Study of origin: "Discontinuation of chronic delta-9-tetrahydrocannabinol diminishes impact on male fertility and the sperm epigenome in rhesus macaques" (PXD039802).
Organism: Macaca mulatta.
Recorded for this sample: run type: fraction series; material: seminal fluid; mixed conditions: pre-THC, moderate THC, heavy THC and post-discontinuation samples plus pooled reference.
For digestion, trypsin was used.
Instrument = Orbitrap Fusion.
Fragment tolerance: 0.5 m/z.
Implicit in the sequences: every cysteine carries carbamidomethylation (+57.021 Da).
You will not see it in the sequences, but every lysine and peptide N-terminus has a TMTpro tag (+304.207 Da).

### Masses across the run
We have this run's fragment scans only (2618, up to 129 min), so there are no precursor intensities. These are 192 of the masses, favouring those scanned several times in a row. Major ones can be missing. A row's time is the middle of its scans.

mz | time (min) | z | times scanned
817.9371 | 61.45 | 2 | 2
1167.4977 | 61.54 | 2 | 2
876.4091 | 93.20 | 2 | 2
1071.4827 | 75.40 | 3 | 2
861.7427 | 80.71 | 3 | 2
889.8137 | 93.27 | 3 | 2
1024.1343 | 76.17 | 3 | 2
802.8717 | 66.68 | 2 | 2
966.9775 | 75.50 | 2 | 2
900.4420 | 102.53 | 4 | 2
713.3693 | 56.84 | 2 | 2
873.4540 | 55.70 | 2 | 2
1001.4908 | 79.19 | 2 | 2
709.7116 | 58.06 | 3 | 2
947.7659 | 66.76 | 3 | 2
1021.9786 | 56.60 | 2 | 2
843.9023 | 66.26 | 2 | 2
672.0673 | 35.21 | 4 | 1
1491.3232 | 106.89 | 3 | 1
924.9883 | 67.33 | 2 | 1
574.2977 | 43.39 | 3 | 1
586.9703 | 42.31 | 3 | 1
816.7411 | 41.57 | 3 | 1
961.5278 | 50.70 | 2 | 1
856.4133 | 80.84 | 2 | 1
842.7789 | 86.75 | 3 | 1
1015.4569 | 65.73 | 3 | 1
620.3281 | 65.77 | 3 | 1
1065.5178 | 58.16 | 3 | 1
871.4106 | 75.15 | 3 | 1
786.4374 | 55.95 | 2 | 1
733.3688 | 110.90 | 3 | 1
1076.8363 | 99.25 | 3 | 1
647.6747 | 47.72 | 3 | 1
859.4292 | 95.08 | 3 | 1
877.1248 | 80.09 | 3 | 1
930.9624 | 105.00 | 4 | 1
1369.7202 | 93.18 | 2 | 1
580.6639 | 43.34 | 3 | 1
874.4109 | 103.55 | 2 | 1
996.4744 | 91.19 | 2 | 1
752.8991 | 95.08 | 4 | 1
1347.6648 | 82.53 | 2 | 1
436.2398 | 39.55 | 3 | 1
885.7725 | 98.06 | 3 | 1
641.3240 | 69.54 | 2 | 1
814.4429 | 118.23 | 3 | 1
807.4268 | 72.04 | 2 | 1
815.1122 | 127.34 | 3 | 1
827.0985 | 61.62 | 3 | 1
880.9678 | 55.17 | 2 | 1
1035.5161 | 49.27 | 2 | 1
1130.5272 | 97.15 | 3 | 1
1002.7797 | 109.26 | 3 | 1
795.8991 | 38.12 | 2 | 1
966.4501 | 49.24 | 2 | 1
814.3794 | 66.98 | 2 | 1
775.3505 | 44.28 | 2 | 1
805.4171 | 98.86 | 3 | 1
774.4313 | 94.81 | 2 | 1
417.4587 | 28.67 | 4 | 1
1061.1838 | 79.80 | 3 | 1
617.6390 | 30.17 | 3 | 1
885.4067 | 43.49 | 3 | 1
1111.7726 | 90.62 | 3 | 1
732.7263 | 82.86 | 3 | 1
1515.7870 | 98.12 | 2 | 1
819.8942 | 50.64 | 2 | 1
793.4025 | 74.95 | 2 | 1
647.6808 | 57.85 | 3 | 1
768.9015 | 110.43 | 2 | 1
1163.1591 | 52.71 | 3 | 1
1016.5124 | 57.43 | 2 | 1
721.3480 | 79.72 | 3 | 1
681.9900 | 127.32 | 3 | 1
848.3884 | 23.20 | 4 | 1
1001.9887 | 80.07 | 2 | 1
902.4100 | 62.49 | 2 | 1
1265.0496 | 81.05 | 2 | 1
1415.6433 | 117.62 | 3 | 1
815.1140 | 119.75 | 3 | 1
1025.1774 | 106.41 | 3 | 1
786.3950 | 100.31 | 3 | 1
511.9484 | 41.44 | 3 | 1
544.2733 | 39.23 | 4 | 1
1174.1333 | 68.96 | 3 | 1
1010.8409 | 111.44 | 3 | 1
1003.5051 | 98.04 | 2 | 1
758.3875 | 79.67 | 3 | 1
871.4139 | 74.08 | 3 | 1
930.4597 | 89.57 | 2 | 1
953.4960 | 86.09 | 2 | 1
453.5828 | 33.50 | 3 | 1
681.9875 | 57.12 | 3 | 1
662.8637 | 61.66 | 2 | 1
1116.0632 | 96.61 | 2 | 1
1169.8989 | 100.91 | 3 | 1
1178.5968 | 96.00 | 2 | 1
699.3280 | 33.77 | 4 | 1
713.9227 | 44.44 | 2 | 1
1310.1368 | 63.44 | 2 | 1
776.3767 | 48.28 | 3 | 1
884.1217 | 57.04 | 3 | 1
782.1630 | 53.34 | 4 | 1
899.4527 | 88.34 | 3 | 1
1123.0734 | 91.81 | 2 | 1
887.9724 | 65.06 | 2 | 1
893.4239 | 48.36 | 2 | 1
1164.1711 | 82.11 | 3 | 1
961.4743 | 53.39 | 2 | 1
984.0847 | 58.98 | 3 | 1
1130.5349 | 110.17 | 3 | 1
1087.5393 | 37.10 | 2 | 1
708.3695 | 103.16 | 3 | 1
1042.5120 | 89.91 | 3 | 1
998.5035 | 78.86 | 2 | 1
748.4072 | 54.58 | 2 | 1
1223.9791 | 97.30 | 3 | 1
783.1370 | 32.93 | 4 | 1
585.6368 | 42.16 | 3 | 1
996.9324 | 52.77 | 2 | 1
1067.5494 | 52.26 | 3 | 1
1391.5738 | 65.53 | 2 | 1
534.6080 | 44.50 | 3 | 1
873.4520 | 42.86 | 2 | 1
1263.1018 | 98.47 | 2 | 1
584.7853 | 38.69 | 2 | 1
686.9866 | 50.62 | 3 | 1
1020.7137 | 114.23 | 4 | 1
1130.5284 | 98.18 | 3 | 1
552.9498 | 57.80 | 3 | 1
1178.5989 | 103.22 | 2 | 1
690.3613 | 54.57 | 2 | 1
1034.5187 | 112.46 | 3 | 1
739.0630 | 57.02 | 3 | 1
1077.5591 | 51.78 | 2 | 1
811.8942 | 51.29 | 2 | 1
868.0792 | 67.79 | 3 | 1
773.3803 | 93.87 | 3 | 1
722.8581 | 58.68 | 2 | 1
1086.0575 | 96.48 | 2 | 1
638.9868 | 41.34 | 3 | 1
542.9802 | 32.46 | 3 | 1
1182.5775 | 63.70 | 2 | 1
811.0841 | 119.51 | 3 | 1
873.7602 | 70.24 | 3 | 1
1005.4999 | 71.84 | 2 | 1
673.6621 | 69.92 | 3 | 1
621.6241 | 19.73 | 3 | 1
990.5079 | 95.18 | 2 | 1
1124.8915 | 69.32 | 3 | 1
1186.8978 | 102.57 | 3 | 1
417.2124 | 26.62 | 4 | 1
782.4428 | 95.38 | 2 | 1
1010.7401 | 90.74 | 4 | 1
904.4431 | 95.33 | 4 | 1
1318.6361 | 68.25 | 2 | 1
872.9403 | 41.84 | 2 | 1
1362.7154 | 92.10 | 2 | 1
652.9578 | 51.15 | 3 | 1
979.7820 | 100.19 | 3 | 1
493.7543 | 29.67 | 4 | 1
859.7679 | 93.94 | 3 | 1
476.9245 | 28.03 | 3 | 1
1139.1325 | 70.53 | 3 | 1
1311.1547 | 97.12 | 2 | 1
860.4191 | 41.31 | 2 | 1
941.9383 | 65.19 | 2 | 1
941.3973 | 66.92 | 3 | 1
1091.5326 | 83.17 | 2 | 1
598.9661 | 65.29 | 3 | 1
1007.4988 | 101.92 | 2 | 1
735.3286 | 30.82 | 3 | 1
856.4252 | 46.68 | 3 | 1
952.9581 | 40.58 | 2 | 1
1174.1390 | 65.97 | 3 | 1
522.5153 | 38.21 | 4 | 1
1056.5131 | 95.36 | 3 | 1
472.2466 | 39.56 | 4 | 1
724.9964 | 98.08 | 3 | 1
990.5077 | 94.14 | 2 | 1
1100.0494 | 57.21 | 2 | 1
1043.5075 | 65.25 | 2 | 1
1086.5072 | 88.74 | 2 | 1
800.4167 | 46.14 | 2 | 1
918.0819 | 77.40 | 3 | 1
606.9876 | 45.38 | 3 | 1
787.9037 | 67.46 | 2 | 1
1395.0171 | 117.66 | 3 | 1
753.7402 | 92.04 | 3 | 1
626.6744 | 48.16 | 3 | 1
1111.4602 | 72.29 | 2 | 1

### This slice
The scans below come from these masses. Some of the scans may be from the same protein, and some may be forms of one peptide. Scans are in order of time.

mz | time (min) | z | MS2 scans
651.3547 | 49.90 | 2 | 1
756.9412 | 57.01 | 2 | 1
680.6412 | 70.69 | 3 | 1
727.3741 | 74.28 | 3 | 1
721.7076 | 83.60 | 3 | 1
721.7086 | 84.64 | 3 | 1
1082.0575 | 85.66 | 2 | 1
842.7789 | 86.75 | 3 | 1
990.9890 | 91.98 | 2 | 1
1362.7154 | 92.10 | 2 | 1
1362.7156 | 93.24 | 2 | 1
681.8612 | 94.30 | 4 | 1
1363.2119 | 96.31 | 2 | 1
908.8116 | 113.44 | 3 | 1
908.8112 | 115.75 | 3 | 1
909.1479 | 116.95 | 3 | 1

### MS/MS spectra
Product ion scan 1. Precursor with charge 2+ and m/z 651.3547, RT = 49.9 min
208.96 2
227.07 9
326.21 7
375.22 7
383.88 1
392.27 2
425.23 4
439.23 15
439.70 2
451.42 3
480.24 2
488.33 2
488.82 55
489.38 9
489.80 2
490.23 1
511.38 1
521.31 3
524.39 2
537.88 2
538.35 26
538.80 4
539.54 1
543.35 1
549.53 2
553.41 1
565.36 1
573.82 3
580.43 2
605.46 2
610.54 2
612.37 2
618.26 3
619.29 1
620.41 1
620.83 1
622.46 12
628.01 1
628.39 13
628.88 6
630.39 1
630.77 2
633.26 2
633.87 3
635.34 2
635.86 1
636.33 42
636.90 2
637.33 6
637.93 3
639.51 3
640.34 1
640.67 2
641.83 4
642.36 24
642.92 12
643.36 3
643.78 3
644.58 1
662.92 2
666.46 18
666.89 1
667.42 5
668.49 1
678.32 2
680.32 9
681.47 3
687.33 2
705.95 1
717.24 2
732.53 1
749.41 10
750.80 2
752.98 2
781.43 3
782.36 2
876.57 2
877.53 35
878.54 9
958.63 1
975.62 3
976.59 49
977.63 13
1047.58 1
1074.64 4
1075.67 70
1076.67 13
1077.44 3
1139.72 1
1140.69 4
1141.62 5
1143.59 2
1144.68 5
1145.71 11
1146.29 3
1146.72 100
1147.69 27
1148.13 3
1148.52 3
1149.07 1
Sequences that fit: {"SEDLQVVAH": "99%"}
From: Carboxylic ester hydrolase (CES5A, F7AIM4)
Interpreted peaks:
y2: 227.07
y3: 326.21
y4: 425.23
b2: 521.31
b3: 636.33
precursor-H2O++: 642.36
y6: 666.46
b4: 749.41
y7: 781.43
b5: 877.53
b5 13C: 878.54
b6: 976.59
b6 13C: 977.63
b7: 1075.67
b7 13C: 1076.67
b8: 1146.72
b8 13C: 1147.69

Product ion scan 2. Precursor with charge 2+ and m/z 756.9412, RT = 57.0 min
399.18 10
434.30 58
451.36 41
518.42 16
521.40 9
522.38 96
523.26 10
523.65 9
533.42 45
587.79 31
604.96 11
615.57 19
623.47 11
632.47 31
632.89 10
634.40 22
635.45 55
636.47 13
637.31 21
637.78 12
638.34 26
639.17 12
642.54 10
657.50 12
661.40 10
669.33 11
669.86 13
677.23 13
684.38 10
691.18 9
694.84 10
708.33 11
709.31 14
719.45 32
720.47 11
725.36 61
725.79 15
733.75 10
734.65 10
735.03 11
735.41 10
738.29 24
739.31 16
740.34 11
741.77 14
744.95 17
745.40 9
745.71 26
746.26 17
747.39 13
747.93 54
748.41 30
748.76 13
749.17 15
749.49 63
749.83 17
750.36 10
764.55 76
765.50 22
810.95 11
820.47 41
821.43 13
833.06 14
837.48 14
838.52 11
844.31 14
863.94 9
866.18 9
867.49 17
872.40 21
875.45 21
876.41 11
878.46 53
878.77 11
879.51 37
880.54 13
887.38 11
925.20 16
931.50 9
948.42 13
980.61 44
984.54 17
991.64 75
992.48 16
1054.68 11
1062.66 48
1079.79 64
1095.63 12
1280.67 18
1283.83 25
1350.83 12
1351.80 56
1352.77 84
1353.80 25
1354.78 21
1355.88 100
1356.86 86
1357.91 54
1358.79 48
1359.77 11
Sequences that fit: {"EVTDEIAK": "99%"}
From: Tryptophan--tRNA ligase, cytoplasmic (WARS1, F6QVM3)
Interpreted peaks:
b1: 434.30
y1: 451.36
y2: 522.38
y2 13C: 523.26
b2: 533.42
b3: 634.40
y3: 635.45
y3 13C: 636.47
precursor-H2O++: 747.93
b4: 749.49
y4: 764.55
y4 13C: 765.50
b5: 878.46
y5: 879.51
y5 13C: 880.54
y6: 980.61
b6: 991.64
b6 13C: 992.48
b7: 1062.66
y7: 1079.79

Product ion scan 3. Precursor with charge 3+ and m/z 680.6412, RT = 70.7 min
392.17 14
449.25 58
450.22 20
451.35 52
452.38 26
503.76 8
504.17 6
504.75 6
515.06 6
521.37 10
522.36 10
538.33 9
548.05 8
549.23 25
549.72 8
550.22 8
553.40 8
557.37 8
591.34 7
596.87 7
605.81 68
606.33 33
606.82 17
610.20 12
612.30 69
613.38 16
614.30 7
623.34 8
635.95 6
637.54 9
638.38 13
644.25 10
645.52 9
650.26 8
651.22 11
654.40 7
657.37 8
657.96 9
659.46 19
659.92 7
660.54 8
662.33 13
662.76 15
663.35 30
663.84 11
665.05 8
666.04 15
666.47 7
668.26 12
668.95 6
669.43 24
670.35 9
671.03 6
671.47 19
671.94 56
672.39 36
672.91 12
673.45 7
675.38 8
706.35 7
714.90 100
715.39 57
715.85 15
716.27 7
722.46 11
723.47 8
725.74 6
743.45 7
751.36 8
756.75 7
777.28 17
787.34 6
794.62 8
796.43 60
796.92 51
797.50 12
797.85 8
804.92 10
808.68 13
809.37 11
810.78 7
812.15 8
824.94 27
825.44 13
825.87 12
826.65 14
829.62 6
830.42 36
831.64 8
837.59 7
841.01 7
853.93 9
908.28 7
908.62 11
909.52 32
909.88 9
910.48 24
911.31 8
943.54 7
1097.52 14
Sequences that fit: {"SETGECELFAYGGCR": "90%"}
From: Serine peptidase inhibitor, Kunitz type 3 (SPINT3, G7N4Q1)
Interpreted peaks:
y3 or b1: 392.17
y4: 449.25
y4 13C: 450.22
b2: 521.37
b7++: 549.23
b8++: 605.81
y5: 612.30
y5 13C: 613.38
b10++: 714.90
b11++: 796.43
y14++ or b12++: 824.94
y7: 830.42
y8: 943.54
b7: 1097.52

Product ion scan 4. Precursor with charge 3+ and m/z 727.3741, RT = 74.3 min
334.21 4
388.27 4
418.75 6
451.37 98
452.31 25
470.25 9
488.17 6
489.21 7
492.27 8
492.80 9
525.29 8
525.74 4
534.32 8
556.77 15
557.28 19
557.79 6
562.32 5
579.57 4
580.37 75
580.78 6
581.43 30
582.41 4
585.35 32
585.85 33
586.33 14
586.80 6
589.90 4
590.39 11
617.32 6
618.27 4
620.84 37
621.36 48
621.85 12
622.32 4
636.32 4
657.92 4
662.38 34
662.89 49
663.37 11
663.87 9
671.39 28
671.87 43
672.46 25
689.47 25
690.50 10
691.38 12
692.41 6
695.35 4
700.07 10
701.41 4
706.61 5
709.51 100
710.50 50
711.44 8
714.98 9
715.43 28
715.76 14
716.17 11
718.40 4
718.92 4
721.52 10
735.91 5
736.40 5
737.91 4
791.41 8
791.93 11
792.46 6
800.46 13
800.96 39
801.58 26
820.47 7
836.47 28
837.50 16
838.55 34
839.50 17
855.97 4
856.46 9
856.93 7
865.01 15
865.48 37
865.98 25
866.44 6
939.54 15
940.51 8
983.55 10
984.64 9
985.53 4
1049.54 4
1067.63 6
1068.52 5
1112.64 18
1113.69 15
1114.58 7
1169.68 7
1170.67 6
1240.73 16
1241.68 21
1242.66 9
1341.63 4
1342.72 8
Sequences that fit: {"GDIVM[Oxidation]FEGATEEEK selected as M+1": "99%"}
From: Carboxylic ester hydrolase (CES5A, F7AIM4)
Interpreted peaks:
a1: 334.21
y1: 451.37
y1 13C: 452.31
y5++: 470.25
y7-H2O++: 525.29
y7++: 534.32
b7++: 556.77
y2: 580.37
b8++: 585.35
b3: 590.39
b9++: 620.84
b10-H2O++: 662.38
b10++ or b4-H2O: 671.39
b4: 689.47
b4 13C: 690.50
y3: 709.51
y3 13C: 710.50
b11++: 735.91
b12-H2O++: 791.41
b12++: 800.46
y4-H2O: 820.47
b5: 836.47
b5 13C: 837.50
y4: 838.55
y4 13C: 839.50
b13-H2O++: 855.97
b13++: 865.01
y5: 939.54
y5 13C: 940.51
b6: 983.55
y7: 1067.63
y7 13C: 1068.52
b7: 1112.64
b7 13C: 1113.69
b8: 1169.68
b8 13C: 1170.67
b9: 1240.73
b10: 1341.63

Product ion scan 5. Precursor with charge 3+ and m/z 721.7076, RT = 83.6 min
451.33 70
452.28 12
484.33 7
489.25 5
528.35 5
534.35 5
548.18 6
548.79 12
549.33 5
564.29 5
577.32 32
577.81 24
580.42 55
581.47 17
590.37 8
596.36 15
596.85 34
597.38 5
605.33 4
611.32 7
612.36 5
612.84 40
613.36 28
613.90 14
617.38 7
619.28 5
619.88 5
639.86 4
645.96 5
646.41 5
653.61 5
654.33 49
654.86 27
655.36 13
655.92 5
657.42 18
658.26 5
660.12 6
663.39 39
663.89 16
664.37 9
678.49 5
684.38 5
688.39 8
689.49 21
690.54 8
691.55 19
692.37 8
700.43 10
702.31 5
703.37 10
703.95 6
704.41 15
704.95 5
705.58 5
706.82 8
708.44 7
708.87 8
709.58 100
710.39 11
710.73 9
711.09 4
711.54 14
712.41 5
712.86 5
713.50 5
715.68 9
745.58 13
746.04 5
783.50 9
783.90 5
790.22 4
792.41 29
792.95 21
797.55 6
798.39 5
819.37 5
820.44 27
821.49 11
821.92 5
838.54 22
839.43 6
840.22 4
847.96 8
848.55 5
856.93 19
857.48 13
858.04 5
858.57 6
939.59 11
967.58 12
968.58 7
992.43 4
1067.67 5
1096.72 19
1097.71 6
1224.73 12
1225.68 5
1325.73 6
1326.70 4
Sequences that fit: {"GDIVMFEGATEEEK": "99%"}
From: Carboxylic ester hydrolase (CES5A, F7AIM4)
Interpreted peaks:
y1: 451.33
y1 13C: 452.28
y7++: 534.35
b7++: 548.79
b8++: 577.32
y2: 580.42
y2 13C: 581.47
b3: 590.37
b9++: 612.84
b10-H2O++: 654.33
b10++: 663.39
b4: 689.49
b4 13C: 690.54
y3-H2O: 691.55
y3-H2O 13C: 692.37
y3: 709.58
y3 13C: 710.39
b12-H2O++: 783.50
b12++: 792.41
b5: 820.44
b5 13C: 821.49
y4: 838.54
y4 13C: 839.43
b13++: 856.93
y5: 939.59
b6: 967.58
b6 13C: 968.58
y7: 1067.67
b7: 1096.72
b7 13C: 1097.71
b9: 1224.73
b9 13C: 1225.68

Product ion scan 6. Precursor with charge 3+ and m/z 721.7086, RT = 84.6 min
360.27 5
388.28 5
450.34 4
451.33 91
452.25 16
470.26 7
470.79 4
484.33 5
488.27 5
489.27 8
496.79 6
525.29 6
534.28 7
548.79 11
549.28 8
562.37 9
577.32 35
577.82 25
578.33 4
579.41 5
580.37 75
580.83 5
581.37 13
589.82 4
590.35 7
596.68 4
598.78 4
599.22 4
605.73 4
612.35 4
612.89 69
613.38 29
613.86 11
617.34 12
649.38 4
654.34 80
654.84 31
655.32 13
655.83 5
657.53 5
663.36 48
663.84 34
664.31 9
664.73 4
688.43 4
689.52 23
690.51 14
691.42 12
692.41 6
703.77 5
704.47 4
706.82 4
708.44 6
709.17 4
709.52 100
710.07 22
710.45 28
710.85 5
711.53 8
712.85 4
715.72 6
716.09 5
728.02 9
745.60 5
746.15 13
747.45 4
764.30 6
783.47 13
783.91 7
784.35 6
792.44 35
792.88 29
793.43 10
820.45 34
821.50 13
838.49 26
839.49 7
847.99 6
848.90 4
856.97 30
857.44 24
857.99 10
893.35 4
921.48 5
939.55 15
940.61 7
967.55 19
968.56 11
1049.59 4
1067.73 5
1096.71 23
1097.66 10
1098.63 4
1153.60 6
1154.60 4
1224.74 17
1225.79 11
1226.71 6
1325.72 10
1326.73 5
The same precursor as scan 5. Shared peaks include scan 5's b13++, y1, y2, y3, y4, y5, y7 and y7++.
Sequences that fit: {"GDIVMFEGATEEEK": "99%"}
From: Carboxylic ester hydrolase (CES5A, F7AIM4)
Interpreted peaks:
y1: 451.33
y1 13C: 452.25
y7++: 534.28
b7++: 548.79
a3 or y2-H2O: 562.37
b8++: 577.32
y2: 580.37
b3: 590.35
b9++: 612.89
b10-H2O++: 654.34
b10++: 663.36
b4: 689.52
y3: 709.52
b11++: 728.02
b12-H2O++: 783.47
b12++: 792.44
b5: 820.45
y4: 838.49
y4 13C: 839.49
b13++: 856.97
y5-H2O: 921.48
y5: 939.55
y5 13C: 940.61
b6: 967.55
b6 13C: 968.56
y7-H2O: 1049.59
y7: 1067.73
b7: 1096.71
b7 13C: 1097.66
b8: 1153.60
b8 13C: 1154.60
b9: 1224.74
b9 13C: 1225.79
b10: 1325.72

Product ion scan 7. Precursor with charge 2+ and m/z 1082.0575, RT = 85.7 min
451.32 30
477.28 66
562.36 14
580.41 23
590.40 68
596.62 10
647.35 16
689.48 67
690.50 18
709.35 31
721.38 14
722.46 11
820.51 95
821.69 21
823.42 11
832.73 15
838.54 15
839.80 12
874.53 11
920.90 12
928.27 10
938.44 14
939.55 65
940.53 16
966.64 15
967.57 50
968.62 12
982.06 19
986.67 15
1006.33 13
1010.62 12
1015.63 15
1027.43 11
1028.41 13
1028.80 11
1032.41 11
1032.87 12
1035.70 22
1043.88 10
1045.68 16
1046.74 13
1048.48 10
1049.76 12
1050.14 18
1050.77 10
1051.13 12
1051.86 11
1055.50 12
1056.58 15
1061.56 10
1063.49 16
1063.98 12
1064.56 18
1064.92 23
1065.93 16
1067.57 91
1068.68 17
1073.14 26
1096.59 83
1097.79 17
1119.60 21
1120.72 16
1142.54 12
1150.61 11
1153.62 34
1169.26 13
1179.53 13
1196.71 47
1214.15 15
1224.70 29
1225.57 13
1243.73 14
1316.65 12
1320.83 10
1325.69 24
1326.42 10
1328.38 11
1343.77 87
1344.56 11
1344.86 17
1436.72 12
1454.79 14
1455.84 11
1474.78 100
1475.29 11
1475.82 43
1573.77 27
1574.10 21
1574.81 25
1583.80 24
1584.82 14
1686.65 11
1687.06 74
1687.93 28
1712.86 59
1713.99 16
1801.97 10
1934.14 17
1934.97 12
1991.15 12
Same neutral mass as scan 5, in a different charge state, but 2 min later. The peaks in common include that scan's b7, b9, y1, y2, y3, y4, y5 and y7.
Sequences that fit: {"GDIVMFEGATEEEK": "99%"}
From: Carboxylic ester hydrolase (CES5A, F7AIM4)
Interpreted peaks:
y1: 451.32
b2: 477.28
a3 or y2-H2O: 562.36
y2: 580.41
b3: 590.40
b4: 689.48
b4 13C: 690.50
y3: 709.35
b5: 820.51
b5 13C: 821.69
y4: 838.54
y5: 939.55
y5 13C: 940.53
b6: 967.57
b6 13C: 968.62
y6: 1010.62
y7: 1067.57
y7 13C: 1068.68
precursor-H2O++: 1073.14
b7: 1096.59
b7 13C: 1097.79
b8: 1153.62
y8: 1196.71
b9: 1224.70
b9 13C: 1225.57
b10: 1325.69
y9: 1343.77
b11-H2O: 1436.72
b11: 1454.79
b11 13C: 1455.84
y10: 1474.78
y11: 1573.77
b12: 1583.80
b12 13C: 1584.82
y12: 1687.06
y12 13C: 1687.93
b13: 1712.86
b13 13C: 1713.99
y13: 1801.97

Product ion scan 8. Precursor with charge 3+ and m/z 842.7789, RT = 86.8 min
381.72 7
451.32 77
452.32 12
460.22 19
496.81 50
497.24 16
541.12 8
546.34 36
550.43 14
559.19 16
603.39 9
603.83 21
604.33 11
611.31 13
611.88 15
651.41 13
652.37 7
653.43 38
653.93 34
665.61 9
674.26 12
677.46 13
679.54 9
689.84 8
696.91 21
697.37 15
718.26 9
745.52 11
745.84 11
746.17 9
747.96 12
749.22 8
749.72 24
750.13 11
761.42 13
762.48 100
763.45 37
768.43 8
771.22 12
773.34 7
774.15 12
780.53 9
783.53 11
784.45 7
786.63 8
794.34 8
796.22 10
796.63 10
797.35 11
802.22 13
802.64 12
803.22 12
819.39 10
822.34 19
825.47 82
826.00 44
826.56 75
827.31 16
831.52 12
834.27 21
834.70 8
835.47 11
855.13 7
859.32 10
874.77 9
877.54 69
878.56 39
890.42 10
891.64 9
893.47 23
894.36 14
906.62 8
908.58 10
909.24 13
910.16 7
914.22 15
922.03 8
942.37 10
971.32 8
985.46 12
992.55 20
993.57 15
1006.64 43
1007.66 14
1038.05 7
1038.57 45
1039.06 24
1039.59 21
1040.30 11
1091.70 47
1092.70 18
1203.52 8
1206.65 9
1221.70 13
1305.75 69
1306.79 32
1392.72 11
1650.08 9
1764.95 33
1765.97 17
Sequences that fit: {"EVTCVVVDVSQEDPDVK": "99%"}
From: IGHG1*03 (IGHG1, A0AA48P936)
Interpreted peaks:
y4++: 381.72
y1: 451.32
y1 13C: 452.32
b6++: 496.81
b7++: 546.34
y2: 550.43
b8++: 603.83
y8++: 611.31
b9++: 653.43
b10++: 696.91
y10++: 718.26
y4-NH3: 745.52
y4: 762.48
y4 13C: 763.45
b4: 794.34
b12++: 825.47
y5: 877.54
y5 13C: 878.56
b5: 893.47
b5 13C: 894.36
b6: 992.55
b6 13C: 993.57
y6: 1006.64
y6 13C: 1007.66
y16-H2O++: 1038.05
b16++: 1038.57
b7: 1091.70
b7 13C: 1092.70
b8: 1206.65
y8: 1221.70
b9: 1305.75
b9 13C: 1306.79
b10: 1392.72
b13: 1764.95
b13 13C: 1765.97

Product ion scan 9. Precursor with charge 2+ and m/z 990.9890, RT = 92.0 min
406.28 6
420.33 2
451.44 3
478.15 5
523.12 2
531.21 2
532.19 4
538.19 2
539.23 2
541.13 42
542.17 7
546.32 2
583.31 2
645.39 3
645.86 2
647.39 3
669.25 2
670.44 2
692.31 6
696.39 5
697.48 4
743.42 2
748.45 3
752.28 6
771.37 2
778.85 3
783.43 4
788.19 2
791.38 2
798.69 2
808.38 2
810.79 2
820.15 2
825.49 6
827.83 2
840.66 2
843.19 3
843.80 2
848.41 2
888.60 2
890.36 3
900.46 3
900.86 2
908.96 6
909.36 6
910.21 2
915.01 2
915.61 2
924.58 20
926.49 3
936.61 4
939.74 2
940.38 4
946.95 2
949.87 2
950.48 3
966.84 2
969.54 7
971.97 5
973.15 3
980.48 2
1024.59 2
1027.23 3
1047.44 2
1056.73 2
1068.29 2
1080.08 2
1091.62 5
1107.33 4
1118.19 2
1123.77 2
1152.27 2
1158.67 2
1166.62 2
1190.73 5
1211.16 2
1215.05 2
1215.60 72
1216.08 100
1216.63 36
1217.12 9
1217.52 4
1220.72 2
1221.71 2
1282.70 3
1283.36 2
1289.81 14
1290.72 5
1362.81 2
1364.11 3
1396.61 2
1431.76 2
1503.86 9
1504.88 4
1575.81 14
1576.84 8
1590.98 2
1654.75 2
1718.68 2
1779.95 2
Sequences that fit: {"TPEVTCVVVDVSQED": "85%", "none of these": "15%"}
From: IGHG1*03 (IGHG1, A0AA48P936)
Interpreted peaks:
b1: 406.28
y4: 478.15
y6: 692.31
y8: 890.36
b7: 1091.62
b8: 1190.73
b9: 1289.81
b9 13C: 1290.72
b11: 1503.86
b11 13C: 1504.88
y14: 1575.81
y14 13C: 1576.84
b12: 1590.98

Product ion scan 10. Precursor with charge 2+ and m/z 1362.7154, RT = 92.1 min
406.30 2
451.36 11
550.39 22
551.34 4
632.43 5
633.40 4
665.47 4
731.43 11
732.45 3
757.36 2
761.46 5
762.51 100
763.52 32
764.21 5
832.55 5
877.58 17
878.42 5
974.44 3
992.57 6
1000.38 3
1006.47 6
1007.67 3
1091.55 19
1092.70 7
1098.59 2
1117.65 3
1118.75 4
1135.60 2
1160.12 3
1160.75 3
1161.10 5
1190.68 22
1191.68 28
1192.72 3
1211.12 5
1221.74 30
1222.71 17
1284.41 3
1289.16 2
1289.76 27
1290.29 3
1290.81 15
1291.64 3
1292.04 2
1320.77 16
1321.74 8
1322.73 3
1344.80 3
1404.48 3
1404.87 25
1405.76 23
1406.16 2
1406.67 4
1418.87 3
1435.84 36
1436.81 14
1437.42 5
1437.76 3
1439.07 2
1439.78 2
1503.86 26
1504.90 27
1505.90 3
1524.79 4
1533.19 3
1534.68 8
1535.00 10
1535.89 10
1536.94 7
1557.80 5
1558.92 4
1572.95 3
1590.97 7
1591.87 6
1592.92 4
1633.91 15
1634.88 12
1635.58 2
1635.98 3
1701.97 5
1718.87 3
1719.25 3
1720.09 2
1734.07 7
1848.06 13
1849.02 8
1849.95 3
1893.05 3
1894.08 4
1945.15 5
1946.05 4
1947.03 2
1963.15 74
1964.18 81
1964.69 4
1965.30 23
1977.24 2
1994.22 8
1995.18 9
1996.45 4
Relative to scan 8, this peptide measures about 198.10 Da heavier. The peaks in common include scan 8's y1, y2, y4, y5, y6 and y8. Moved by the same mass: scan 8's b4 to 992.57 (b6 here), b5 to 1091.55 (b7 here), b6 to 1190.68 (b8 here), b7 to 1289.76 (b9 here), b8 to 1404.87 (b10 here).
Sequences that fit: {"TPEVTCVVVDVSQEDPDVK": "99%"}
From: IGHG1*03 (IGHG1, A0AA48P936)
Interpreted peaks:
b1: 406.30
y1: 451.36
y2: 550.39
y2 13C: 551.34
b3: 632.43
y3: 665.47
b4: 731.43
b4 13C: 732.45
y4: 762.51
y4 13C: 763.52
b5: 832.55
y5: 877.58
y5 13C: 878.42
b6: 992.57
y6: 1006.47
b7: 1091.55
b7 13C: 1092.70
y7-NH3: 1117.65
y18++: 1160.12
b8: 1190.68
y8: 1221.74
y8 13C: 1222.71
b9: 1289.76
y9: 1320.77
y9 13C: 1321.74
b10: 1404.87
b10 13C: 1405.76
y10: 1435.84
y10 13C: 1436.81
b11: 1503.86
b11 13C: 1504.90
y11: 1535.00
y11 13C: 1535.89
b12-H2O: 1572.95
b12: 1590.97
b12 13C: 1591.87
y12: 1633.91
y12 13C: 1634.88
b13-NH3: 1701.97
b13: 1718.87
b14: 1848.06
b14 13C: 1849.02
y14: 1893.05
y14 13C: 1894.08
b15-H2O: 1945.15
b15: 1963.15
b15 13C: 1964.18
y15: 1994.22
y15 13C: 1995.18

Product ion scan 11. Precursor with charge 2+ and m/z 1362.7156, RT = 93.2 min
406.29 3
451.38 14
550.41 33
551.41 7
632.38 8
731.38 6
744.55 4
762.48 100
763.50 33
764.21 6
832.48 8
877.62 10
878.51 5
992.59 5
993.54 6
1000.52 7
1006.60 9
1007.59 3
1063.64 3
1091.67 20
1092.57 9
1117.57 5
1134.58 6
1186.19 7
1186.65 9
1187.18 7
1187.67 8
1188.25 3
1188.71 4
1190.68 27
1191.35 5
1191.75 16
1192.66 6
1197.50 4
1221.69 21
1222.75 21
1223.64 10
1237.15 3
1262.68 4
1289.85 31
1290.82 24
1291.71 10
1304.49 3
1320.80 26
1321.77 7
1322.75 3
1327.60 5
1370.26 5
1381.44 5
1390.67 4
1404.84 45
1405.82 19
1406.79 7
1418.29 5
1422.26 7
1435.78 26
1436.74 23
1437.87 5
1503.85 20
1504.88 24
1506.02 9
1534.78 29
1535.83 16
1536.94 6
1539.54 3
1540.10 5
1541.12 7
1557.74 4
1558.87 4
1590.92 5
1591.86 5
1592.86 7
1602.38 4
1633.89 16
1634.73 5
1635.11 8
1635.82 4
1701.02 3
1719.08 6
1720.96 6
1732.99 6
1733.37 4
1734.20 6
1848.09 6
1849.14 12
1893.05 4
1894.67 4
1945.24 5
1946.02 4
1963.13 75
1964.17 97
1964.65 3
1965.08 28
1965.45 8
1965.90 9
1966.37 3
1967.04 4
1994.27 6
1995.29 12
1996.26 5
Same precursor as scan 10. Shared peaks include scan 10's y5, y6, y8, y9, y10, y11, y12 and y14.
Sequences that fit: {"TPEVTCVVVDVSQEDPDVK": "99%"}
From: IGHG1*03 (IGHG1, A0AA48P936)
Interpreted peaks:
b1: 406.29
y1: 451.38
y2: 550.41
y2 13C: 551.41
b3: 632.38
b4: 731.38
y4-H2O: 744.55
y4: 762.48
y4 13C: 763.50
b5: 832.48
y5: 877.62
y5 13C: 878.51
b6: 992.59
y6: 1006.60
y6 13C: 1007.59
a7: 1063.64
b7: 1091.67
b7 13C: 1092.57
y7-NH3: 1117.57
y7: 1134.58
b8: 1190.68
y8: 1221.69
b9: 1289.85
b9 13C: 1290.82
y9: 1320.80
y9 13C: 1321.77
b10: 1404.84
b10 13C: 1405.82
y10: 1435.78
y10 13C: 1436.74
b11: 1503.85
y11: 1534.78
y11 13C: 1535.83
b12: 1590.92
b12 13C: 1591.86
y12: 1633.89
y12 13C: 1634.73
b13-H2O: 1701.02
b13: 1719.08
y13: 1732.99
b14: 1848.09
y14: 1893.05
b15: 1963.13
b15 13C: 1964.17

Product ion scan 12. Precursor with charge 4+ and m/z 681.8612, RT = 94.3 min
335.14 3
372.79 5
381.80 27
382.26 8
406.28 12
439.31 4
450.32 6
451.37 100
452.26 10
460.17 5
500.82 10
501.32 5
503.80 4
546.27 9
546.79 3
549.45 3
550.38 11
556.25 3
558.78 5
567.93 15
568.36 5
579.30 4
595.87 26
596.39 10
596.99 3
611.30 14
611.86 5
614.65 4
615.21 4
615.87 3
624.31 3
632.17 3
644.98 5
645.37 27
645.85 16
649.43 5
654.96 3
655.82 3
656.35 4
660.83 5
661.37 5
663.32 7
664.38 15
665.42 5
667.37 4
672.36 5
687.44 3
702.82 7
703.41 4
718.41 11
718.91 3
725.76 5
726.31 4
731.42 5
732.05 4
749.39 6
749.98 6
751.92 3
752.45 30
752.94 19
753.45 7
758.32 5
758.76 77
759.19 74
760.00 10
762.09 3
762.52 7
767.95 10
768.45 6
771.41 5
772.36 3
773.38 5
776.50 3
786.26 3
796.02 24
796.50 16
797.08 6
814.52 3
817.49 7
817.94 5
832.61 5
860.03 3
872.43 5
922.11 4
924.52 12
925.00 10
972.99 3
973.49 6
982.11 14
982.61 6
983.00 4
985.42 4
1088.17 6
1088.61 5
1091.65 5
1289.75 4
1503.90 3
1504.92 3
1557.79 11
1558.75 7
Same neutral mass as scan 10, in a different charge state, but 2 min later. The peaks in common include that scan's b4, b5, b7, b9, b11, y1, y2 and y4.
Sequences that fit: {"TPEVTCVVVDVSQEDPDVK": "99%"}
From: IGHG1*03 (IGHG1, A0AA48P936)
Interpreted peaks:
y4++: 381.80
b1: 406.28
y1: 451.37
y1 13C: 452.26
b7++: 546.27
y2: 550.38
y7++: 567.93
b8++: 595.87
y8++: 611.30
b9++: 645.37
y9++: 660.83
y10++: 718.41
b4: 731.42
b11++: 752.45
y11-H2O++: 759.19
y4: 762.52
y11++: 767.95
b12++: 796.02
b5-H2O: 814.52
y12++: 817.49
b5: 832.61
b14++: 924.52
b15++: 982.11
b7: 1091.65
b9: 1289.75
b11: 1503.90
b11 13C: 1504.92

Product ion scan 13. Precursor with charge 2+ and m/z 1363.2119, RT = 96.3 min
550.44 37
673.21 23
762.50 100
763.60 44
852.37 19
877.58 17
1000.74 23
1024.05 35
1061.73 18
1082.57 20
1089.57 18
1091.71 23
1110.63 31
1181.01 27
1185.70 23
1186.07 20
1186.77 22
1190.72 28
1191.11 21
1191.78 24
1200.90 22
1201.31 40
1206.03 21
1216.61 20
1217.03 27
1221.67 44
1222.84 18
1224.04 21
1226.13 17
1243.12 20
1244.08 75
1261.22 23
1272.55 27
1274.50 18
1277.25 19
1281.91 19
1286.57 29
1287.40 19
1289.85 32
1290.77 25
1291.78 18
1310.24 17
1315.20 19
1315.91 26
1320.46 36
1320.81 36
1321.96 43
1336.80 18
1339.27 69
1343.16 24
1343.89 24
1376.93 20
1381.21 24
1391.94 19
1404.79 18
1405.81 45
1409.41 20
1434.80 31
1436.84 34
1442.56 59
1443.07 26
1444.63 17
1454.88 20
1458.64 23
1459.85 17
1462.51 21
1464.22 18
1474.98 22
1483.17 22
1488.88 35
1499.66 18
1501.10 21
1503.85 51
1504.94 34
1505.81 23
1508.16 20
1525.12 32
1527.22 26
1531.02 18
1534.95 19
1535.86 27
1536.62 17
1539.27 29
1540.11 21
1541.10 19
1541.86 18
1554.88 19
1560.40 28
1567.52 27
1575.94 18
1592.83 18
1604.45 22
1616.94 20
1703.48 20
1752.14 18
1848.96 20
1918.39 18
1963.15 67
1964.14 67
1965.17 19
Sequences that fit: {"TPEVTCVVVDVSQEDPDVK selected as M+1": "45%", "TPEVTCVVVDVSQ[Deamidated]EDPDVK": "15%", "none of these": "40%"}
From: IGHG1*03 (IGHG1, A0AA48P936), if the peptide is right
Interpreted peaks (top candidate):
y2: 550.44
y4: 762.50
y4 13C: 763.60
y5: 877.58
b7: 1091.71
b8: 1190.72
y8: 1221.67
y8 13C: 1222.84
b9: 1289.85
b9 13C: 1290.77
y9: 1320.81
b10: 1404.79
b11: 1503.85
b11 13C: 1504.94
y11: 1534.95
b15: 1963.15
b15 13C: 1964.14

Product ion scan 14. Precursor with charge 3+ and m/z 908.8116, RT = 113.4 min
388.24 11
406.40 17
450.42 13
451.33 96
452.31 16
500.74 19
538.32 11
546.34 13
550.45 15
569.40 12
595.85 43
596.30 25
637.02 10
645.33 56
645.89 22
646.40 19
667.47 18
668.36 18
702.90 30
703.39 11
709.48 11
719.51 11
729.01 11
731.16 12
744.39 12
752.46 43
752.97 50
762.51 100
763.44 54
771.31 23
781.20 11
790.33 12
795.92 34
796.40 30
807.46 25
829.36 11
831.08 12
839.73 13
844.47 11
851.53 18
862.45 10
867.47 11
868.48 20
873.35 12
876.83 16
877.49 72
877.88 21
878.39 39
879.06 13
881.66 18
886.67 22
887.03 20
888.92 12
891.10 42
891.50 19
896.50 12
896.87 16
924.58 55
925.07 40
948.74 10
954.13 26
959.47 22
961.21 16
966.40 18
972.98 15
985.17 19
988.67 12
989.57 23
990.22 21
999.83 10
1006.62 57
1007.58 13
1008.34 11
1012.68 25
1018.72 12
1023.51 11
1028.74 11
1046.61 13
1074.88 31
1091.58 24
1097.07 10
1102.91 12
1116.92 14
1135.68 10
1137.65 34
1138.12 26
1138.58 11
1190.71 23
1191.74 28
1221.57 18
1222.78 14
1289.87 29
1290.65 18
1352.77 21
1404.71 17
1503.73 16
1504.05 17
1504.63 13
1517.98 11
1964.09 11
Same neutral mass as scan 12, at another charge, but 19 min later. The peaks in common include that scan's b9, b9++, b11++, b12++, b14++, y1, y2 and y4.
Sequences that fit: {"TPEVTCVVVDVSQEDPDVK": "99%"}
From: IGHG1*03 (IGHG1, A0AA48P936)
Interpreted peaks:
b1: 406.40
y1: 451.33
y1 13C: 452.31
y2: 550.45
b8++: 595.85
b9++: 645.33
b10++: 702.90
b11++: 752.46
y4: 762.51
y4 13C: 763.44
b12++: 795.92
y13++: 867.47
y5: 877.49
b14++: 924.58
b15-H2O++: 972.98
y6-NH3: 989.57
y6: 1006.62
y6 13C: 1007.58
b7: 1091.58
b18++: 1137.65
b8: 1190.71
y8: 1221.57
b9: 1289.87
b10: 1404.71

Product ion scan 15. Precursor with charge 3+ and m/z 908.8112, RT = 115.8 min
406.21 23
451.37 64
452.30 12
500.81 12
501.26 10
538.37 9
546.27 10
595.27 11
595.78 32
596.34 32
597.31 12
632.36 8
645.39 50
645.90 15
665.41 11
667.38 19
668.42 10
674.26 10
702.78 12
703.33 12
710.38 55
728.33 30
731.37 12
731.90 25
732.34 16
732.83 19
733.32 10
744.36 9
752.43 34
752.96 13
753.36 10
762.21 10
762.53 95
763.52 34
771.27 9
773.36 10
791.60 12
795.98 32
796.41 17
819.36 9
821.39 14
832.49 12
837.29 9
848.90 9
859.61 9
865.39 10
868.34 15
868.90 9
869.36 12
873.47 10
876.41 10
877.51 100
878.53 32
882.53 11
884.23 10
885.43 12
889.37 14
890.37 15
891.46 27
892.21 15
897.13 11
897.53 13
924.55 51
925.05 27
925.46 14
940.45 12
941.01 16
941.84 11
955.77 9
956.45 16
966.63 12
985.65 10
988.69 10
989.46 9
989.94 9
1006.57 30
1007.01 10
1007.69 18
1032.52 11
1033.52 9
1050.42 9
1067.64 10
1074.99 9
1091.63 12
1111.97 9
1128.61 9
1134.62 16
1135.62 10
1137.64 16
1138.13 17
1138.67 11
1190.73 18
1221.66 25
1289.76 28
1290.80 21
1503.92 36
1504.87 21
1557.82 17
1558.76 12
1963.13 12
Same precursor as scan 14, but 2 min later. The peaks in common include that scan's b12++, b14++, b18++, y1, y4, y5, y6 and y8.
Sequences that fit: {"TPEVTCVVVDVSQEDPDVK": "99%"}
From: IGHG1*03 (IGHG1, A0AA48P936)
Interpreted peaks:
b1: 406.21
y1: 451.37
y1 13C: 452.30
b3: 632.36
b9++: 645.39
y3: 665.41
b11++: 752.43
y4: 762.53
y4 13C: 763.52
b12++: 795.98
b5: 832.49
y5: 877.51
y5 13C: 878.53
b14++: 924.55
y6: 1006.57
b7: 1091.63
b18-H2O++: 1128.61
y7: 1134.62
y7 13C: 1135.62
b18++: 1137.64
b8: 1190.73
y8: 1221.66
b9: 1289.76
b9 13C: 1290.80
b11: 1503.92
b11 13C: 1504.87
b15: 1963.13

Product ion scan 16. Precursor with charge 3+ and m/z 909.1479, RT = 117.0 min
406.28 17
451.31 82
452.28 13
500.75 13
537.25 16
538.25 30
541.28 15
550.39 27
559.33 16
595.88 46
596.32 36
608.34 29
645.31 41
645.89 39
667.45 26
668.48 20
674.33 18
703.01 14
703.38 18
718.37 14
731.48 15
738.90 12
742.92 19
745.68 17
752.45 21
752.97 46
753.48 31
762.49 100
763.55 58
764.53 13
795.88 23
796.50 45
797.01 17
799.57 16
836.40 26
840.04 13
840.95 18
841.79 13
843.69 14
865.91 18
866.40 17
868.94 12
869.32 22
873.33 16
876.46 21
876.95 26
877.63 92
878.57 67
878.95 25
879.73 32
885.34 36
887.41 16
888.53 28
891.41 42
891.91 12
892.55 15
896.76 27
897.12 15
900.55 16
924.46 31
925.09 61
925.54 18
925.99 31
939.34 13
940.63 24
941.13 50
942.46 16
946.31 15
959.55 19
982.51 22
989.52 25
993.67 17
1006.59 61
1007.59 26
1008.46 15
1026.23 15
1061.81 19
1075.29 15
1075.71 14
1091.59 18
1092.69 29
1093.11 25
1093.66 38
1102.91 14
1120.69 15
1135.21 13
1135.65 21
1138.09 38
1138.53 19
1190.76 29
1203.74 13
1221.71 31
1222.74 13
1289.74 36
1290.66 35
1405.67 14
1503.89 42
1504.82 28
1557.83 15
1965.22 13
Sequences that fit: {"TPEVTCVVVDVSQEDPDVK selected as M+1": "70%", "TPEVTCVVVDVSQ[Deamidated]EDPDVK": "15%", "none of these": "15%"}
From: IGHG1*03 (IGHG1, A0AA48P936), if the peptide is right
Interpreted peaks (top candidate):
b1: 406.28
y1: 451.31
y1 13C: 452.28
y2: 550.39
b8++: 595.88
b9++: 645.31
b10++: 703.01
y10++: 718.37
b4: 731.48
b11++: 752.45
y4: 762.49
y4 13C: 763.55
b12++: 795.88
y5: 877.63
y5 13C: 878.57
b14++: 924.46
y6-NH3: 989.52
y6: 1006.59
y6 13C: 1007.59
b7: 1091.59
b8: 1190.76
y8: 1221.71
y8 13C: 1222.74
b9: 1289.74
b9 13C: 1290.66
b11: 1503.89
b11 13C: 1504.82

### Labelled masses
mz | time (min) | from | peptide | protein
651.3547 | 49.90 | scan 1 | SEDLQVVAH | CES5A
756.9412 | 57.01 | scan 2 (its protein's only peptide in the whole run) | EVTDEIAK | WARS1 (rests on one peptide)
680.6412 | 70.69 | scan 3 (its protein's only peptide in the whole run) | SETGECELFAYGGCR | SPINT3 (rests on one peptide)
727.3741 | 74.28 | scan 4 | GDIVM[Oxidation]FEGATEEEK selected as M+1 | CES5A
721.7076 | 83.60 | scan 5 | GDIVMFEGATEEEK | CES5A
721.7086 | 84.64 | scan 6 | GDIVMFEGATEEEK | CES5A
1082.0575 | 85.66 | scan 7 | GDIVMFEGATEEEK | CES5A
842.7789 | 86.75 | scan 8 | EVTCVVVDVSQEDPDVK | IGHG1
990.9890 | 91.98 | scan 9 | TPEVTCVVVDVSQED | IGHG1
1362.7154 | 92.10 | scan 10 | TPEVTCVVVDVSQEDPDVK | IGHG1
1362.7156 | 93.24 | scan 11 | TPEVTCVVVDVSQEDPDVK | IGHG1
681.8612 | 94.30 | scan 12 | TPEVTCVVVDVSQEDPDVK | IGHG1
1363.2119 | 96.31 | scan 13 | TPEVTCVVVDVSQEDPDVK selected as M+1 (only a guess) | IGHG1, if the peptide is right
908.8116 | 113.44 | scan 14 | TPEVTCVVVDVSQEDPDVK | IGHG1
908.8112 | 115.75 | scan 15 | TPEVTCVVVDVSQEDPDVK | IGHG1
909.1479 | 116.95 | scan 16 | TPEVTCVVVDVSQEDPDVK selected as M+1 (uncertain) | IGHG1, if the peptide is right

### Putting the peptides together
- Scans 1, 4, 5, 6 and 7: 2 peptides of Carboxylic ester hydrolase (CES5A, F7AIM4). These scans cover residues 296-304 and 497-510 of its 604 residues.
- Scans 8, 9, 10, 11, 12, 14 and 15: 3 peptides of IGHG1*03 (IGHG1, A0AA48P936). These scans cover residues 141-159 of its 332 residues. Scans 13 and 16 may belong here too.